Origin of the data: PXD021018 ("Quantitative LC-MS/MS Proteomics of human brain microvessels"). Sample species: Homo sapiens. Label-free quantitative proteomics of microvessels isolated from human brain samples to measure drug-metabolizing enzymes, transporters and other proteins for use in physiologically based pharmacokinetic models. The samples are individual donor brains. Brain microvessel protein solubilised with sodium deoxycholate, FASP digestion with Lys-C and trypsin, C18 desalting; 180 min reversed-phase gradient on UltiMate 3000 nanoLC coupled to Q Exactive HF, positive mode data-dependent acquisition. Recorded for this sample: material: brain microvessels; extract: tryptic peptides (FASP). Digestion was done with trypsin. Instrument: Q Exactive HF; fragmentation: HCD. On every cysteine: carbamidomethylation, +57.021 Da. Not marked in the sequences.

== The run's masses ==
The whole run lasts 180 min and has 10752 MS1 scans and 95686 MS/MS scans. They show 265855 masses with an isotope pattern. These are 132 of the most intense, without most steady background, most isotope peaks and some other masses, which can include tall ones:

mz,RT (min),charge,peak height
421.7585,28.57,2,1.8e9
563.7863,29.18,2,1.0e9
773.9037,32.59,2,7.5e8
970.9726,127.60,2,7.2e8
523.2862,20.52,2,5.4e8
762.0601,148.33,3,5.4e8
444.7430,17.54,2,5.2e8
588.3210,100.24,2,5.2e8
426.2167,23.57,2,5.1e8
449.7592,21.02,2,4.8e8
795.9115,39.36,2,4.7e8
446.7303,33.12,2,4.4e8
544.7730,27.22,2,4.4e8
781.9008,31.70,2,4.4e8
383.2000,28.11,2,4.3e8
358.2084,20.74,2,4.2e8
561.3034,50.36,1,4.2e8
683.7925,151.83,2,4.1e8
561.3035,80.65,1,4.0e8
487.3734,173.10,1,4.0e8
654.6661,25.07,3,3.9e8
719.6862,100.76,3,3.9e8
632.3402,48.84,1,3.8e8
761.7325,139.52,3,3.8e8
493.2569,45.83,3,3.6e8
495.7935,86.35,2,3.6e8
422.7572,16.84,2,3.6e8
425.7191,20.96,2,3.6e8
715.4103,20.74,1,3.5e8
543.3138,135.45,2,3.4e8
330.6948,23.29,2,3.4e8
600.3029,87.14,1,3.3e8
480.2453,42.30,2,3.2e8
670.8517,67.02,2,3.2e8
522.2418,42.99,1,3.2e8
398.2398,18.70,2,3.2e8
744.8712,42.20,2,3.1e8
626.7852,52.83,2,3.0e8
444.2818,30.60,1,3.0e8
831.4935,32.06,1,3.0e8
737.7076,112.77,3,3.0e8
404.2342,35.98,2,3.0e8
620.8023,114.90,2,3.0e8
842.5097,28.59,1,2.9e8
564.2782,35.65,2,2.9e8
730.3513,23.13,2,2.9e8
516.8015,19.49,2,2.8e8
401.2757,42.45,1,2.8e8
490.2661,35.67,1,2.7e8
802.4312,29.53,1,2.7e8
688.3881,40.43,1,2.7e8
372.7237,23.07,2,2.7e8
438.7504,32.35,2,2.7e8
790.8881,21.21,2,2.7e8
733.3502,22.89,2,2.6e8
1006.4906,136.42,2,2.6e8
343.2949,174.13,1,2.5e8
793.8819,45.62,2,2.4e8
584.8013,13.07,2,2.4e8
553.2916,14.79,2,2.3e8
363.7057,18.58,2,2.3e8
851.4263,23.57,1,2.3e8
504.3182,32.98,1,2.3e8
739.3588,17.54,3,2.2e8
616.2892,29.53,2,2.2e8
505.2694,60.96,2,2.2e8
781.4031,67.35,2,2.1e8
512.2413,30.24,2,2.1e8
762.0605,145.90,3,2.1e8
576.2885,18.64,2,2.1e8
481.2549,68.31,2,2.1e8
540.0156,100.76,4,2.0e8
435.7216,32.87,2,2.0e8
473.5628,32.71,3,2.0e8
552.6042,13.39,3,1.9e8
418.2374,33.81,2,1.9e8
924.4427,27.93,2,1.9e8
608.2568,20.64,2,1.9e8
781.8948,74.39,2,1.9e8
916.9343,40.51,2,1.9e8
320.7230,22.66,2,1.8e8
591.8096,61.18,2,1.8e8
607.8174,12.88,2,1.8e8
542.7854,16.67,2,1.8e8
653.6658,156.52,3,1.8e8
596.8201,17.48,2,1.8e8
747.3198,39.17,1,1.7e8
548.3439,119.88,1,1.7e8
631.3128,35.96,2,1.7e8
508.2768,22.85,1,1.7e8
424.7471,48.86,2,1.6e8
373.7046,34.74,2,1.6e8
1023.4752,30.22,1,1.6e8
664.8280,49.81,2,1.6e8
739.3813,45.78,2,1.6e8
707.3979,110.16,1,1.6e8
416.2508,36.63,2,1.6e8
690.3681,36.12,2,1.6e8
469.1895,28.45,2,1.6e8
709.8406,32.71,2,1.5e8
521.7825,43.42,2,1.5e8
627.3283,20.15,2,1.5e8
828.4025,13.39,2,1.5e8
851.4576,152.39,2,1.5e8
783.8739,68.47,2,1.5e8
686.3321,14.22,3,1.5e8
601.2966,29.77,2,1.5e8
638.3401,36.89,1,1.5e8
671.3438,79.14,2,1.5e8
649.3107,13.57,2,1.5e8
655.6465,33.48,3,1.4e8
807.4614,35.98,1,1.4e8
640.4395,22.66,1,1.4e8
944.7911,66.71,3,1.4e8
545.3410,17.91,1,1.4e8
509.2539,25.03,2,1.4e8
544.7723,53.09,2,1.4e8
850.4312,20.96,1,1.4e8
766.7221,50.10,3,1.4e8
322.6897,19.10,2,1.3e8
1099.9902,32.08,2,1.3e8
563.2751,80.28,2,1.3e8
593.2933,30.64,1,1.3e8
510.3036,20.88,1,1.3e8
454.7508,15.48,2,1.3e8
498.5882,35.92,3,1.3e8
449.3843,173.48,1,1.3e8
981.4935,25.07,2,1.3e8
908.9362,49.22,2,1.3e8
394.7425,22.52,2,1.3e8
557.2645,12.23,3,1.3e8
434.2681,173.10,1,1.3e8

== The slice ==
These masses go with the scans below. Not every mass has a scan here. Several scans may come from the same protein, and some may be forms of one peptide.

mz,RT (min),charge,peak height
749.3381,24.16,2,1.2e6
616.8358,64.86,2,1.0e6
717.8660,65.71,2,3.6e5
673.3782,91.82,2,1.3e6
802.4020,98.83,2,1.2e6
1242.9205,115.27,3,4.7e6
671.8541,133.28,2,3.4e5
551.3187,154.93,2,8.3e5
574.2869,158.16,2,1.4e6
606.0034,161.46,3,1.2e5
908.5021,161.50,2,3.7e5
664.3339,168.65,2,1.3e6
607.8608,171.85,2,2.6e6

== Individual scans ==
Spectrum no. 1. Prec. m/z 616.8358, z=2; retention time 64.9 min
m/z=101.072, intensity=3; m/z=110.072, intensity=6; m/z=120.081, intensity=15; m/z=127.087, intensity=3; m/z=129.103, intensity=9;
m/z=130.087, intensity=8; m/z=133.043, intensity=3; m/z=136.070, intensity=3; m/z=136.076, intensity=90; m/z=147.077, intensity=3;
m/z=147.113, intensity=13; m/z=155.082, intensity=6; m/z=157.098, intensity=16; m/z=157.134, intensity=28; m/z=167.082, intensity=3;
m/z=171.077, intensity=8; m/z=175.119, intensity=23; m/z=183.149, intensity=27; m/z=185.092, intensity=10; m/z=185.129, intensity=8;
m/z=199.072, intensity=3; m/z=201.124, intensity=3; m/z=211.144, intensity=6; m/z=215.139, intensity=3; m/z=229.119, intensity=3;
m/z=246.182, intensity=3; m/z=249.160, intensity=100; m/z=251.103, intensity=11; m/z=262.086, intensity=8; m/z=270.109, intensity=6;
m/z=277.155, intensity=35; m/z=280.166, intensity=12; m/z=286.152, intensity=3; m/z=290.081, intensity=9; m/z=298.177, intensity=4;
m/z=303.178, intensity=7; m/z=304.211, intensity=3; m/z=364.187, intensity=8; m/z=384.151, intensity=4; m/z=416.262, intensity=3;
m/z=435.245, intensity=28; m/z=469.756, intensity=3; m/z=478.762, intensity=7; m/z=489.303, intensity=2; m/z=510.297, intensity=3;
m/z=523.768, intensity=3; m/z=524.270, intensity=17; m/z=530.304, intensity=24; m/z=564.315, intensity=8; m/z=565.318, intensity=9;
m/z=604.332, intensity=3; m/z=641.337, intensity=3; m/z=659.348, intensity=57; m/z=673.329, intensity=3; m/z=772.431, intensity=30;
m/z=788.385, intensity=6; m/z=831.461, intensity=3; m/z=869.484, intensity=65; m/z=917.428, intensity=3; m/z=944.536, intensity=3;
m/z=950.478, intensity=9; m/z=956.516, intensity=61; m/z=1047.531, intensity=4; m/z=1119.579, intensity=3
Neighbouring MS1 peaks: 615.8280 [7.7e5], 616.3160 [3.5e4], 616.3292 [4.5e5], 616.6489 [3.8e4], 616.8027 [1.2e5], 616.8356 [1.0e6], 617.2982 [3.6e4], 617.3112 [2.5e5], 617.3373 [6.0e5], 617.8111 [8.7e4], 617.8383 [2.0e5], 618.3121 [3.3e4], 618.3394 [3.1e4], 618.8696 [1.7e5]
Hits:
* LYSPIENIQR (99%)
From: Catenin beta-1 (CTNNB1, P35222)
Fragment ions: 101.07 -> imm(Q); 136.08 -> imm(Y); 157.10 -> internal-SP-CO; 167.08 -> internal-SP-H2O; 175.12 -> y1; 183.15 -> internal-PI-CO; 185.09 -> internal-SP; 211.14 -> internal-PI; 249.16 -> a2; 251.10 -> internal-YS; 277.16 -> b2; 280.17 -> internal-SPI-H2O; 286.15 -> y2-NH3; 298.18 -> internal-SPI; 303.18 -> y2; 364.19 -> b3; 416.26 -> y3; 435.25 -> y7²⁺; 469.76 -> y8-H2O²⁺; 478.76 -> y8²⁺; 530.30 -> y4; 641.34 -> y5-H2O; 659.35 -> y5; 772.43 -> y6; 869.48 -> y7; 956.52 -> y8; 1119.58 -> y9

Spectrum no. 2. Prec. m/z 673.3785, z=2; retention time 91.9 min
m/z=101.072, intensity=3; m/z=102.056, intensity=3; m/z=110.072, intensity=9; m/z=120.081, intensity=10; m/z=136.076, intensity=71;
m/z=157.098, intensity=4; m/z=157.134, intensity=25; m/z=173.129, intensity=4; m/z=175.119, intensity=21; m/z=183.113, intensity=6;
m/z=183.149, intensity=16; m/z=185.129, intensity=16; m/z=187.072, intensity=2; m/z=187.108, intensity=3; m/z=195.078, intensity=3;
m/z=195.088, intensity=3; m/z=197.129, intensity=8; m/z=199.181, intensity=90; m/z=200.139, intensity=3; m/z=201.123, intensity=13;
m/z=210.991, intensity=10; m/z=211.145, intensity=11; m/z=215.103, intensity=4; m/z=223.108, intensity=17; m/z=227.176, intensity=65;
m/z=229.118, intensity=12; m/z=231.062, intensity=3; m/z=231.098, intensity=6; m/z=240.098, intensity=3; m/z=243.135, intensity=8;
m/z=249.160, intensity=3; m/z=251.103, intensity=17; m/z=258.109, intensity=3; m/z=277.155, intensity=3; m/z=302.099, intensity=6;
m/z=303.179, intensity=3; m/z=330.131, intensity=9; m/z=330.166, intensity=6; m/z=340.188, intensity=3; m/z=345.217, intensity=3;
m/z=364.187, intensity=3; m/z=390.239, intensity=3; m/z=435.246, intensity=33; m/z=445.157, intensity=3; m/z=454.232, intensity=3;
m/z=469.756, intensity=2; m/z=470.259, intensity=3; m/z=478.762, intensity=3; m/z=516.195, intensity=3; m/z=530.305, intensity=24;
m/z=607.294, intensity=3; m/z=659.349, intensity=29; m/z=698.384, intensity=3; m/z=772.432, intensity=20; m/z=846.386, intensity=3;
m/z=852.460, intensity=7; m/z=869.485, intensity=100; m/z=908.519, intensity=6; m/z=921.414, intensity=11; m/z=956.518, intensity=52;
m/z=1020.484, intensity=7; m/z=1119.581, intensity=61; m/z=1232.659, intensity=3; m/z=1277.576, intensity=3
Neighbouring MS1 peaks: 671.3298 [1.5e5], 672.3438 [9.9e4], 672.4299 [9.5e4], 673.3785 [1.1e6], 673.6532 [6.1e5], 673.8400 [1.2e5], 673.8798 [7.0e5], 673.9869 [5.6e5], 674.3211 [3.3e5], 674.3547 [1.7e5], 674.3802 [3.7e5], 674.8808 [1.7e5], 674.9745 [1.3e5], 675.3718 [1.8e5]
Against scan 1, this peptide measures about 113.09 Da heavier. Recurring here: scan 1's y4, y5, y6, y7, y7²⁺, y8, y8²⁺ and y9. Moved by the same mass: scan 1's b2 to 390.24 (b3 here).
Hits:
* LLYSPIENIQR (99%)
From: Catenin beta-1 (CTNNB1, P35222)
Fragment ions: 101.07 -> imm(Q); 102.06 -> imm(E); 136.08 -> imm(Y); 175.12 -> y1; 183.15 -> internal-PI-CO; 199.18 -> a2; 211.15 -> internal-PI; 223.11 -> internal-YS-CO; 227.18 -> b2; 243.14 -> internal-IE; 249.16 -> internal-LY-CO; 251.10 -> internal-YS; 277.16 -> internal-LY; 303.18 -> y2; 340.19 -> internal-PIE; 364.19 -> internal-LYS; 390.24 -> b3; 435.25 -> y7²⁺; 454.23 -> internal-PIEN; 469.76 -> y8-H2O²⁺; 470.26 -> internal-IENI; 478.76 -> y8²⁺; 530.31 -> y4; 659.35 -> y5; 772.43 -> y6; 852.46 -> y7-NH3; 869.49 -> y7; 956.52 -> y8; 1119.58 -> y9; 1232.66 -> y10

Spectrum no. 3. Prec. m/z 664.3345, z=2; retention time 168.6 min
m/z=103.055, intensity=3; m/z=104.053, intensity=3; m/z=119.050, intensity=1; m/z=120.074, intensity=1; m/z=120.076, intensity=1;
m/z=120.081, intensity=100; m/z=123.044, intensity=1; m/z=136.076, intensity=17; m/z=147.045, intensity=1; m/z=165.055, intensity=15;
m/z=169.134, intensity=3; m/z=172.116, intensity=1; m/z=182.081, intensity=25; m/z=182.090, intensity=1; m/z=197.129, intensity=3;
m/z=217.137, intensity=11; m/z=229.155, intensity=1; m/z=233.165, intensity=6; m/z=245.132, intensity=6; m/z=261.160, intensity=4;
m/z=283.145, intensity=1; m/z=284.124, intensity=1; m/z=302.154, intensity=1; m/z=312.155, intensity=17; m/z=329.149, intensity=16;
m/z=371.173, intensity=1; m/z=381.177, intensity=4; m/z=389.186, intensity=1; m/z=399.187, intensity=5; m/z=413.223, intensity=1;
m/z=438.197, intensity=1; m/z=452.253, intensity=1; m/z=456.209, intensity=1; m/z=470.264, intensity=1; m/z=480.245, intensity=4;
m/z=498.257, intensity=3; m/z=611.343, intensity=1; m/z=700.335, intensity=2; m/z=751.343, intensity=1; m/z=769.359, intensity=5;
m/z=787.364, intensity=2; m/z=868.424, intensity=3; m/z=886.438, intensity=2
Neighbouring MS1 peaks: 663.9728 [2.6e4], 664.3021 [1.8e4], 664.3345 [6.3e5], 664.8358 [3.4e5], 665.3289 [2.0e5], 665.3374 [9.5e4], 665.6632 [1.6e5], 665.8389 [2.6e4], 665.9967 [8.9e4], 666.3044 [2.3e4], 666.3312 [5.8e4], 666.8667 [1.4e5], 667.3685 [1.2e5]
Hits:
* MLGSPVDSVLFY (99%)
From: Catenin beta-1 (CTNNB1, P35222)
Fragment ions: 104.05 -> imm(M); 120.08 -> imm(F); 136.08 -> imm(Y); 169.13 -> internal-PV-CO; 182.08 -> y1; 197.13 -> internal-PV; 217.14 -> a2; 233.17 -> internal-LF-CO; 245.13 -> b2; 261.16 -> internal-LF; 302.15 -> b3; 312.16 -> internal-PVD; 329.15 -> y2; 371.17 -> b4-H2O; 389.19 -> b4; 399.19 -> internal-SPVD; 498.26 -> internal-PVDSV; 611.34 -> internal-PVDSVL; 700.34 -> b7; 769.36 -> b8-H2O; 787.36 -> b8; 868.42 -> b9-H2O; 886.44 -> b9

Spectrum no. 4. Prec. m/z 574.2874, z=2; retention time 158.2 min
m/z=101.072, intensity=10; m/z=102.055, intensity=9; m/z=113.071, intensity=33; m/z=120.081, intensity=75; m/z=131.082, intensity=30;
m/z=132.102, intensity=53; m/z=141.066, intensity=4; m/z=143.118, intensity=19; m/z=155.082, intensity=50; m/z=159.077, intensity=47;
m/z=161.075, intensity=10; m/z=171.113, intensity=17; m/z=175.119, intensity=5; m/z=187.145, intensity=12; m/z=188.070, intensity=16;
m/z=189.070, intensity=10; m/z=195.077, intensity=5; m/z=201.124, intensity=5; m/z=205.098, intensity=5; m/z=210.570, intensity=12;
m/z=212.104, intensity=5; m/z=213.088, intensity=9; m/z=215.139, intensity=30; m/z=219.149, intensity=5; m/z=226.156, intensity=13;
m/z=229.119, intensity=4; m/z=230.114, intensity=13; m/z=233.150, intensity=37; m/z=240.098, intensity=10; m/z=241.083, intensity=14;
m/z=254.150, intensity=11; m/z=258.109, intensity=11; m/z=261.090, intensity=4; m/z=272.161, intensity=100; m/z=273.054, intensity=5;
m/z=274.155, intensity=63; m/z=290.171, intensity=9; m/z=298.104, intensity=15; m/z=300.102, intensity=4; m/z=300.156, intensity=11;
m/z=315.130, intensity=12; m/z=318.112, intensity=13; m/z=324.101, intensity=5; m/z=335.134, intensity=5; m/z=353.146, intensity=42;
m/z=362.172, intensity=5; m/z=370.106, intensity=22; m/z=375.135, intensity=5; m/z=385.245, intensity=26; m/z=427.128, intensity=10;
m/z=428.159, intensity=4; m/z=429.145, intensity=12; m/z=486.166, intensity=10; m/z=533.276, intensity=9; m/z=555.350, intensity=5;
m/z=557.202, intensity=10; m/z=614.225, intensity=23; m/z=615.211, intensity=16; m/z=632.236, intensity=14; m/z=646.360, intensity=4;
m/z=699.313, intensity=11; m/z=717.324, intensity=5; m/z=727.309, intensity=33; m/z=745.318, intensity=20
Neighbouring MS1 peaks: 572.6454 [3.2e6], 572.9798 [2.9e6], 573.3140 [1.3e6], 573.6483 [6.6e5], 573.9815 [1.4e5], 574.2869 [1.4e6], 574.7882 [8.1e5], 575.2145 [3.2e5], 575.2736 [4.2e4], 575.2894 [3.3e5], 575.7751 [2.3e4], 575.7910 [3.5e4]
Hits:
* QEGMEGLLGTL (99%)
From: Catenin beta-1 (CTNNB1, P35222)
Fragment ions: 101.07 -> a1; 102.06 -> imm(E); 131.08 -> internal-GT-CO; 132.10 -> y1; 141.07 -> internal-GT-H2O; 143.12 -> internal-GL-CO; 159.08 -> internal-GT; 161.08 -> internal-GM-CO; 171.11 -> internal-GL; 189.07 -> internal-GM; 215.14 -> y2-H2O; 230.11 -> a2; 233.15 -> y2; 240.10 -> b2-H2O; 241.08 -> b2-NH3; 258.11 -> b2; 261.09 -> internal-ME; 272.16 -> y3-H2O; 290.17 -> y3; 298.10 -> b3-NH3; 300.10 -> internal-EGM-H2O; 300.16 -> internal-EGL; 315.13 -> b3; 318.11 -> internal-EGM; 375.14 -> internal-GMEG; 385.25 -> y4-H2O; 428.16 -> b4-H2O; 429.15 -> b4-NH3; 555.35 -> y6-H2O; 557.20 -> b5-H2O; 614.23 -> b6-H2O; 615.21 -> b6-NH3; 632.24 -> b6; 717.32 -> a7; 727.31 -> b7-H2O; 745.32 -> b7

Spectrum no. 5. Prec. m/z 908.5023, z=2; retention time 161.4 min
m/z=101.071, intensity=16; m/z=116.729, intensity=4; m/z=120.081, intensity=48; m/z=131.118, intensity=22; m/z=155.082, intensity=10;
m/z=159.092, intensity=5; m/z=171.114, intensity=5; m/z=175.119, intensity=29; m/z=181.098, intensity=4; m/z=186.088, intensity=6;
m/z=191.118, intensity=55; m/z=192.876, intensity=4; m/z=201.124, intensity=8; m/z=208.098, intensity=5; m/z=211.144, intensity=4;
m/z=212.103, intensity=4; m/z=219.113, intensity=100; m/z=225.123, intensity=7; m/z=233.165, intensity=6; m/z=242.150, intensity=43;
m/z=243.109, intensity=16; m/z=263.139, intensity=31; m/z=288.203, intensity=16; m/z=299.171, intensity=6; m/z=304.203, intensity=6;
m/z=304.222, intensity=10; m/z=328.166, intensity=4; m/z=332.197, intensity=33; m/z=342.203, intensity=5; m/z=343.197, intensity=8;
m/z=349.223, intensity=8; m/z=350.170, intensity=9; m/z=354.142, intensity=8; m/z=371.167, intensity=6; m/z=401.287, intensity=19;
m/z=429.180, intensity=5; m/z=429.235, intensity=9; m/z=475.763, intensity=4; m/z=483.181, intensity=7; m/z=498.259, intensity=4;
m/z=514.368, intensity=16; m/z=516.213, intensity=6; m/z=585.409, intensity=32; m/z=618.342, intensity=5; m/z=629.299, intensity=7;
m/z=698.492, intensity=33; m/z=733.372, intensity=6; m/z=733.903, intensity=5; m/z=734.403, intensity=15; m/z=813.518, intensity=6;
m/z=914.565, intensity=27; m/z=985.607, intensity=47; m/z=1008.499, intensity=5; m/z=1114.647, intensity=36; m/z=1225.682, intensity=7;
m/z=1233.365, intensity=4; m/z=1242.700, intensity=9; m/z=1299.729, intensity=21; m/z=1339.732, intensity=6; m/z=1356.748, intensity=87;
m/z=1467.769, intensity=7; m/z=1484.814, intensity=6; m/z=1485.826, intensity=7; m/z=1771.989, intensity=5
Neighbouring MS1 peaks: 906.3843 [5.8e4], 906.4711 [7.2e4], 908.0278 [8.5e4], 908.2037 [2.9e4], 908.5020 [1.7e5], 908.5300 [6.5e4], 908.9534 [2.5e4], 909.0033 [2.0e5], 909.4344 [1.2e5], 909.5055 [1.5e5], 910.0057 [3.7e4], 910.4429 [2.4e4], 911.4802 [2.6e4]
Hits:
* AFLQGGQEATDIALLLR (99%)
From: Dynactin subunit 1 (DCTN1, Q14203)
Fragment ions: 101.07 -> imm(Q); 120.08 -> imm(F); 175.12 -> y1; 186.09 -> internal-QG; 191.12 -> a2; 219.11 -> b2; 242.15 -> internal-LQ; 243.11 -> internal-QGG; 288.20 -> y2; 299.17 -> internal-LQG; 304.20 -> a3; 332.20 -> b3; 371.17 -> internal-QGGQ; 401.29 -> y3; 514.37 -> y4; 585.41 -> y5; 698.49 -> y6; 733.90 -> y14-H2O²⁺; 813.52 -> y7; 914.57 -> y8; 985.61 -> y9; 1114.65 -> y10; 1225.68 -> y11-NH3; 1242.70 -> y11; 1299.73 -> y12; 1339.73 -> y13-NH3; 1356.75 -> y13; 1467.77 -> y14-NH3; 1484.81 -> y14; 1485.83 -> y14+i

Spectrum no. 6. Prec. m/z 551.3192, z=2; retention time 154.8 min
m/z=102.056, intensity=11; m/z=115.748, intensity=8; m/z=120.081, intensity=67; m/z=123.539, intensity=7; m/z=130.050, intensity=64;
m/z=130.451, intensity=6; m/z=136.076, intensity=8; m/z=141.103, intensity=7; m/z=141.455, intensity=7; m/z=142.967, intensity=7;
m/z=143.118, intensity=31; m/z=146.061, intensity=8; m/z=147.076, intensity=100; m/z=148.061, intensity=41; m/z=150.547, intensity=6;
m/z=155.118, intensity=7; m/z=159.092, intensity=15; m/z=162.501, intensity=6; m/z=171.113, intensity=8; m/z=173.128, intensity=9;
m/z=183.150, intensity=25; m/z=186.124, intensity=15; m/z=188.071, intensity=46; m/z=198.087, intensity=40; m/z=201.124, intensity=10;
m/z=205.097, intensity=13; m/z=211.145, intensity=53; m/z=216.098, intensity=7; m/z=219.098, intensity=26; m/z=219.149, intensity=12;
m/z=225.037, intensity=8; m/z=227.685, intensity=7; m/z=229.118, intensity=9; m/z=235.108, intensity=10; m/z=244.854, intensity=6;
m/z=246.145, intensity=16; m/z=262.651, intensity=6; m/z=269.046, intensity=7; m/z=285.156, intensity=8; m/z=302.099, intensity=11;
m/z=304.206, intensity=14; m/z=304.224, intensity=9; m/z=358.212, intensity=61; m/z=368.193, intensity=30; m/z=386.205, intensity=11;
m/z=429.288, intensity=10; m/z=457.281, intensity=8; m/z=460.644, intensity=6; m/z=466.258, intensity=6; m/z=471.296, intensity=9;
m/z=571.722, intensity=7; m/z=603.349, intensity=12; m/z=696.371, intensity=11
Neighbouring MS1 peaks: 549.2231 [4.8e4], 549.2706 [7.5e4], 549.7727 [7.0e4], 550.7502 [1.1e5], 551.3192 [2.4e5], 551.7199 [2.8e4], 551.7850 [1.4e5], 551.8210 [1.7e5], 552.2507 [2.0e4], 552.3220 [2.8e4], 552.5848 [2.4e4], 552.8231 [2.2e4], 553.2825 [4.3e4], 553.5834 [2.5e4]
Hits:
* GLNTIPLFVQ (99%)
From: Catenin beta-1 (CTNNB1, P35222)
Fragment ions: 120.08 -> imm(F); 130.05 -> y1-NH3; 143.12 -> a2; 147.08 -> y1; 171.11 -> b2; 229.12 -> y2-NH3; 246.15 -> y2; 285.16 -> b3; 358.21 -> internal-PLF; 368.19 -> b4-H2O; 386.21 -> b4; 457.28 -> internal-PLFV; 471.30 -> internal-IPLF; 603.35 -> y5

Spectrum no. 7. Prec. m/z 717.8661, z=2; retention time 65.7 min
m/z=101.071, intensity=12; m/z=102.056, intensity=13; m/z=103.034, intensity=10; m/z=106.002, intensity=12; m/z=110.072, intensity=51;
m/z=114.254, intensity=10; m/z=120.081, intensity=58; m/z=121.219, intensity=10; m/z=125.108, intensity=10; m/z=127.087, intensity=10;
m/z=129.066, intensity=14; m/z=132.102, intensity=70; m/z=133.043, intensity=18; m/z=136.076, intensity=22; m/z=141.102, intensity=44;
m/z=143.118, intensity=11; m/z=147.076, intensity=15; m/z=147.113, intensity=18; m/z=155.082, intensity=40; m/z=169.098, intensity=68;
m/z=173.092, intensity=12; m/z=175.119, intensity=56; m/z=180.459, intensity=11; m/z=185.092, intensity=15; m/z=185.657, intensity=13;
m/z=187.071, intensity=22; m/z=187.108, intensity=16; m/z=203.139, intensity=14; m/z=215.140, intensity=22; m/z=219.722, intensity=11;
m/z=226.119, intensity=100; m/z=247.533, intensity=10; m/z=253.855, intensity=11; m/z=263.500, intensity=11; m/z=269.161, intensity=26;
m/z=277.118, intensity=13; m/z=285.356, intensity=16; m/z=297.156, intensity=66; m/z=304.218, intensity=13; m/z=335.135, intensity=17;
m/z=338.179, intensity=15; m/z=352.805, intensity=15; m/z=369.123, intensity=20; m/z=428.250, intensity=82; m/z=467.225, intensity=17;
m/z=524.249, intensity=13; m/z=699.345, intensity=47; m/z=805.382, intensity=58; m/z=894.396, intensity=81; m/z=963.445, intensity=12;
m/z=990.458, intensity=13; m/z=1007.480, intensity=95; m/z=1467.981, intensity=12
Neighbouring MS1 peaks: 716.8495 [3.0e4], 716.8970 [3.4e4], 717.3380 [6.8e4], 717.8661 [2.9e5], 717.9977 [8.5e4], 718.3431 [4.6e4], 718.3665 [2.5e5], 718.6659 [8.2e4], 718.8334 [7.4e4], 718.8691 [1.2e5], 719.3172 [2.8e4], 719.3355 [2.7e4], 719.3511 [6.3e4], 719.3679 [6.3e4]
Hits:
* LSHEGPGSELPAGAL (99%)
From: Dynactin subunit 1 (DCTN1, Q14203)
Fragment ions: 102.06 -> imm(E); 110.07 -> imm(H); 132.10 -> y1; 203.14 -> y2; 226.12 -> internal-PAG; 297.16 -> internal-PAGA; 338.18 -> b3; 428.25 -> y5; 467.23 -> b4; 524.25 -> b5; 894.40 -> b9; 1007.48 -> b10

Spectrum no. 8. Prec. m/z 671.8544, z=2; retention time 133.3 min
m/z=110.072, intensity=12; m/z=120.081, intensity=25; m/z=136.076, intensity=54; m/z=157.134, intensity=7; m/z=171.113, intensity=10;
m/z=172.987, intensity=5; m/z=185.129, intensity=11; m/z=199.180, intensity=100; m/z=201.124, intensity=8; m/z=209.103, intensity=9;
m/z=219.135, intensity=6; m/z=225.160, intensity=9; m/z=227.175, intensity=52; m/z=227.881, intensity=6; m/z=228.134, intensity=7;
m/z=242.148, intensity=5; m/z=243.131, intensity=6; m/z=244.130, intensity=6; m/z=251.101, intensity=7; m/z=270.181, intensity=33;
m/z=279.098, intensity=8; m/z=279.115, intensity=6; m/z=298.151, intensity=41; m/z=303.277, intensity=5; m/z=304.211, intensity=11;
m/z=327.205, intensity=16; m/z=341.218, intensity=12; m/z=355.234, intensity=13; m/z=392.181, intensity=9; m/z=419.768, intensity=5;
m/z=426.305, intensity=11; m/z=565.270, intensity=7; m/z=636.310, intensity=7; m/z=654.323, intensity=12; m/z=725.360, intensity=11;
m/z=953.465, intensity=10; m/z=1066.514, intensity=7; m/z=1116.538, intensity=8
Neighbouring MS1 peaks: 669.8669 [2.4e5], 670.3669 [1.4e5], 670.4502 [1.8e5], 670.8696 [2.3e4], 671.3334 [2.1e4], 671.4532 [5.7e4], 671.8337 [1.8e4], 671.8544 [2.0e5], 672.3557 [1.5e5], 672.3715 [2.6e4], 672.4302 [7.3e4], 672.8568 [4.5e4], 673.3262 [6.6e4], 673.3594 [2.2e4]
Hits:
* LLYDLADQLHAA (80%)
From: Electron transfer flavoprotein subunit alpha, mitochondrial (ETFA, P13804), if the peptide is right
Fragment ions: 110.07 -> imm(H); 136.08 -> imm(Y); 157.13 -> internal-LA-CO; 185.13 -> internal-LA; 199.18 -> a2; 209.10 -> internal-HA; 227.18 -> b2; 242.15 -> internal-QL; 251.10 -> internal-YD-CO; 279.10 -> internal-YD; 298.15 -> y3; 392.18 -> internal-LYD; 636.31 -> y6-H2O; 654.32 -> y6; 725.36 -> y7; 953.47 -> y9; 1116.54 -> y10

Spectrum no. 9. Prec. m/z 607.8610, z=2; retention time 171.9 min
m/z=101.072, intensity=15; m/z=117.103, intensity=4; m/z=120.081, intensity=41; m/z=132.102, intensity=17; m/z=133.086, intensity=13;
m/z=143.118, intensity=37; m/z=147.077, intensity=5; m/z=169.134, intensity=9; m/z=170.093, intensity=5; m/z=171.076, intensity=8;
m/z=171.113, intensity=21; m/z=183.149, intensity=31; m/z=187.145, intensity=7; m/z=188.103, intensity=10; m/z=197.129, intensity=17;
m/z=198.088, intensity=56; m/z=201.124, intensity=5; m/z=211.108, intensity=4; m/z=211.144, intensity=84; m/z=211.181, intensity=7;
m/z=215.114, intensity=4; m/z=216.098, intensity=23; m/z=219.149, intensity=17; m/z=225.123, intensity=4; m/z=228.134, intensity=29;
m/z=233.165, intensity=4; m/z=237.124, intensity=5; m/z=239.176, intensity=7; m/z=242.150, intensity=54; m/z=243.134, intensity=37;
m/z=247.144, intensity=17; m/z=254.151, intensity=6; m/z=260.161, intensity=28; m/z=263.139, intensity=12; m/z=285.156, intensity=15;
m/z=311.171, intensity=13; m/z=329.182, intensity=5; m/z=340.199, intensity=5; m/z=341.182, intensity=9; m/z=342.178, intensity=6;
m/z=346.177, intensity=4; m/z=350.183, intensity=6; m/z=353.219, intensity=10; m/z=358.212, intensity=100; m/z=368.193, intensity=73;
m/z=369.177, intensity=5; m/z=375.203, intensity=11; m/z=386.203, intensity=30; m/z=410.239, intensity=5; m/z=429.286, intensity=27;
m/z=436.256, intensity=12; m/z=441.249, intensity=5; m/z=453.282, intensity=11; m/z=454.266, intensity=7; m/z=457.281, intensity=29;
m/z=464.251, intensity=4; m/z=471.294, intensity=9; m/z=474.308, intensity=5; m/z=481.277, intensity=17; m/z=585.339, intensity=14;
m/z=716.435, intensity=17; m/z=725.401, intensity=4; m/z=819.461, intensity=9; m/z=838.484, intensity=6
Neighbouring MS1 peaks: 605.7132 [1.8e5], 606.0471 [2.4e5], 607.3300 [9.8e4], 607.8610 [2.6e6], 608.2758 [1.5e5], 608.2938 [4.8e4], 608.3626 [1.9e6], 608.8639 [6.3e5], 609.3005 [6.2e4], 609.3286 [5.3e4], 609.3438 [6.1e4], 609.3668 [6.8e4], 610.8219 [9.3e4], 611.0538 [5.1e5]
Against scan 6, this peptide measures about 113.08 Da heavier. Recurring here: scan 6's b2, b3 and b4. Moved by the same mass: scan 6's y1 to 260.16 (y2 here), y5 to 716.44 (y6 here).
Hits:
* GLNTIPLFVQL (99%)
From: Catenin beta-1 (CTNNB1, P35222)
Fragment ions: 101.07 -> imm(Q); 120.08 -> imm(F); 132.10 -> y1; 143.12 -> a2; 171.11 -> b2; 242.15 -> y2-H2O; 243.13 -> y2-NH3; 260.16 -> y2; 285.16 -> b3; 311.17 -> internal-LNT-H2O; 329.18 -> internal-LNT; 358.21 -> internal-PLF; 368.19 -> b4-H2O; 369.18 -> b4-NH3; 375.20 -> internal-FVQ; 386.20 -> b4; 457.28 -> internal-PLFV; 471.29 -> internal-IPLF; 481.28 -> b5-H2O; 585.34 -> internal-PLFVQ; 716.44 -> y6; 838.48 -> b8-H2O

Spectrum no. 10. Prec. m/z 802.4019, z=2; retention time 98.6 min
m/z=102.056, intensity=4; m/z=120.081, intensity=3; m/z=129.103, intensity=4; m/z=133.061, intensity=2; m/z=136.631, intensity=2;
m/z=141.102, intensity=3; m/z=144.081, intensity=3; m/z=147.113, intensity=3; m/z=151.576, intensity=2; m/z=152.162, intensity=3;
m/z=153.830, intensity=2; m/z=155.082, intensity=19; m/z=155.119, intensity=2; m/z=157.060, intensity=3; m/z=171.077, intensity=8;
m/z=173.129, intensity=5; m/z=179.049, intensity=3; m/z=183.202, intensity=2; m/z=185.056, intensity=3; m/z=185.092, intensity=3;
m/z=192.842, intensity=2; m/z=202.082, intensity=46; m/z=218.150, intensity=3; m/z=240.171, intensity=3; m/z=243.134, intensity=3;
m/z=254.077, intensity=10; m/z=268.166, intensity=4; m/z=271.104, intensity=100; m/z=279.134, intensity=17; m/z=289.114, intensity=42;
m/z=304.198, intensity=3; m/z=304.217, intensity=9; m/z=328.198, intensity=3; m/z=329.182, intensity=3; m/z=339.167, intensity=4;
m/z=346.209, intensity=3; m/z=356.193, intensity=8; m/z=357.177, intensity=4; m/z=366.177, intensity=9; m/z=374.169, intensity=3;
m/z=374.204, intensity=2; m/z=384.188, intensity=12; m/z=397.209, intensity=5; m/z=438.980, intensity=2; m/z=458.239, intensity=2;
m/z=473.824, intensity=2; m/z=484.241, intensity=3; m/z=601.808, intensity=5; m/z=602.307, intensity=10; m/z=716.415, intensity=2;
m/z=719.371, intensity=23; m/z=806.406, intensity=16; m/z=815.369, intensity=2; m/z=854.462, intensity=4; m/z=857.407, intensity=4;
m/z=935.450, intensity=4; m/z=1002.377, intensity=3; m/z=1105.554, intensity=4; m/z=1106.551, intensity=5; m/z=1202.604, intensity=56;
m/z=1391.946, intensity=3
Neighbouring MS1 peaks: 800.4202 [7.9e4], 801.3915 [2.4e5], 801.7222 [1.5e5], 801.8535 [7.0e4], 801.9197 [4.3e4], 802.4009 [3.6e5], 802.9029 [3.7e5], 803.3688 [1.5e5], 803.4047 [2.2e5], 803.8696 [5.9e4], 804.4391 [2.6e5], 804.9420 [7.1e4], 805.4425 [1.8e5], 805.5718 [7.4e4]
Hits:
* SNSIPGIESPFEQAK (99%)
From: X-ray repair cross-complementing protein 5 (XRCC5, P13010)
Fragment ions: 102.06 -> imm(E); 120.08 -> imm(F); 129.10 -> y1-H2O; 147.11 -> y1; 155.08 -> internal-PG; 185.06 -> b2-NH3; 185.09 -> internal-SP; 202.08 -> b2; 218.15 -> y2; 243.13 -> internal-IE; 268.17 -> internal-IPG; 271.10 -> b3-H2O; 289.11 -> b3; 328.20 -> y3-H2O; 329.18 -> y3-NH3; 346.21 -> y3; 374.17 -> internal-PFE; 384.19 -> b4-H2O; 397.21 -> internal-PGIE; 484.24 -> internal-PGIES; 601.81 -> y11²⁺; 719.37 -> y6; 806.41 -> y7; 935.45 -> y8; 1105.55 -> y10; 1106.55 -> y10+i; 1202.60 -> y11

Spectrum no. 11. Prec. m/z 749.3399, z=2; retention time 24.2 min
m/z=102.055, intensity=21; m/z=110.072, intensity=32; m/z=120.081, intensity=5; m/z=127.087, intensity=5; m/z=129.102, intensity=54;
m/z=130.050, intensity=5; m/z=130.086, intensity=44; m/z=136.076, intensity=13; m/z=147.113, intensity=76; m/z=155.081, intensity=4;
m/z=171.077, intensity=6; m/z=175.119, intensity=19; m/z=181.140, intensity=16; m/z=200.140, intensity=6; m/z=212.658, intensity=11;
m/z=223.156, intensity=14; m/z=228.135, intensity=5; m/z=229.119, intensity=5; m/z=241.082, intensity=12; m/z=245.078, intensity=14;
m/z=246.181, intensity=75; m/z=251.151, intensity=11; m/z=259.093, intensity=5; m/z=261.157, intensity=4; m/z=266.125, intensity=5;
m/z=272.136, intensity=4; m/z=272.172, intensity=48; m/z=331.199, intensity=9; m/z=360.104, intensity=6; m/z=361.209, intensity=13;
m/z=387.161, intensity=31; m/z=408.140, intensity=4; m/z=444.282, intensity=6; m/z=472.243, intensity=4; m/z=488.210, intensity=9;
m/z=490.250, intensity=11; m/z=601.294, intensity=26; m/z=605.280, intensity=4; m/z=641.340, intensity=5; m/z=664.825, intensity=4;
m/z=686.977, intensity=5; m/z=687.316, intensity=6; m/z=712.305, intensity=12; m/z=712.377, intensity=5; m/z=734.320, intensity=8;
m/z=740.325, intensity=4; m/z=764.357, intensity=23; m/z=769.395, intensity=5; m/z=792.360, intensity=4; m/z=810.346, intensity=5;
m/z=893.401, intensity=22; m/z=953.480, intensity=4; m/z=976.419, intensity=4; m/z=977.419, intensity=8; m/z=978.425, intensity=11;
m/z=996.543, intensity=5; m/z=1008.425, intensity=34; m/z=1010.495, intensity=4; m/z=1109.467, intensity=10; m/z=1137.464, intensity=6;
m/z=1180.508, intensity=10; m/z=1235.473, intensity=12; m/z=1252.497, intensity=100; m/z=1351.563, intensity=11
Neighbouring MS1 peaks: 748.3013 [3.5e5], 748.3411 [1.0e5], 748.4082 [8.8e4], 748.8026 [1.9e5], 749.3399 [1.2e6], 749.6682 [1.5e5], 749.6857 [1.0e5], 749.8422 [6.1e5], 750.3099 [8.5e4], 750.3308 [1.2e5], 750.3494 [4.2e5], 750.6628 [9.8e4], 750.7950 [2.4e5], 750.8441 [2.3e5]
Hits:
* RDDTIYEDEDVK (99%)
From: Cytochrome b-c1 complex subunit 7 (UQCRB, P14927)
Fragment ions: 102.06 -> imm(E); 129.10 -> y1-H2O; 130.09 -> y1-NH3; 136.08 -> imm(Y); 147.11 -> y1; 245.08 -> internal-ED; 246.18 -> y2; 272.14 -> b2; 360.10 -> internal-DED; 361.21 -> y3; 387.16 -> b3; 408.14 -> internal-YED; 472.24 -> y4-H2O; 488.21 -> b4; 490.25 -> y4; 601.29 -> b5; 605.28 -> y5; 734.32 -> y6; 764.36 -> b6; 893.40 -> b7; 1008.43 -> b8; 1137.46 -> b9; 1235.47 -> b10-NH3; 1252.50 -> b10; 1351.56 -> b11

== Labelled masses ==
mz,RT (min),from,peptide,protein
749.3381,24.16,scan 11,RDDTIYEDEDVK,UQCRB
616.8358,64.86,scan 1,LYSPIENIQR,CTNNB1
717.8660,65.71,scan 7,LSHEGPGSELPAGAL,DCTN1
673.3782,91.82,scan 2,LLYSPIENIQR,CTNNB1
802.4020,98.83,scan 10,SNSIPGIESPFEQAK,XRCC5
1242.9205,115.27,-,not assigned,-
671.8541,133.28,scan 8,LLYDLADQLHAA (uncertain),"ETFA, if the peptide is right"
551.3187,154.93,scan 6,GLNTIPLFVQ,CTNNB1
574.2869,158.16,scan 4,QEGMEGLLGTL,CTNNB1
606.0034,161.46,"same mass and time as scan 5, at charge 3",AFLQGGQEATDIALLLR,DCTN1
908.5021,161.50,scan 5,AFLQGGQEATDIALLLR,DCTN1
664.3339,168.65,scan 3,MLGSPVDSVLFY,CTNNB1
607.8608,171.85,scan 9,GLNTIPLFVQL,CTNNB1

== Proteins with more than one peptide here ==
- Scans 1, 2, 3, 4, 6 and 9: 6 peptides of Catenin beta-1 (CTNNB1, P35222). These scans cover residues 243-254, 395-405 and 592-612 of its 781 residues.
- Scans 5 and 7: 2 peptides of Dynactin subunit 1 (DCTN1, Q14203). These scans cover residues 769-785 and 1134-1148 of its 1278 residues.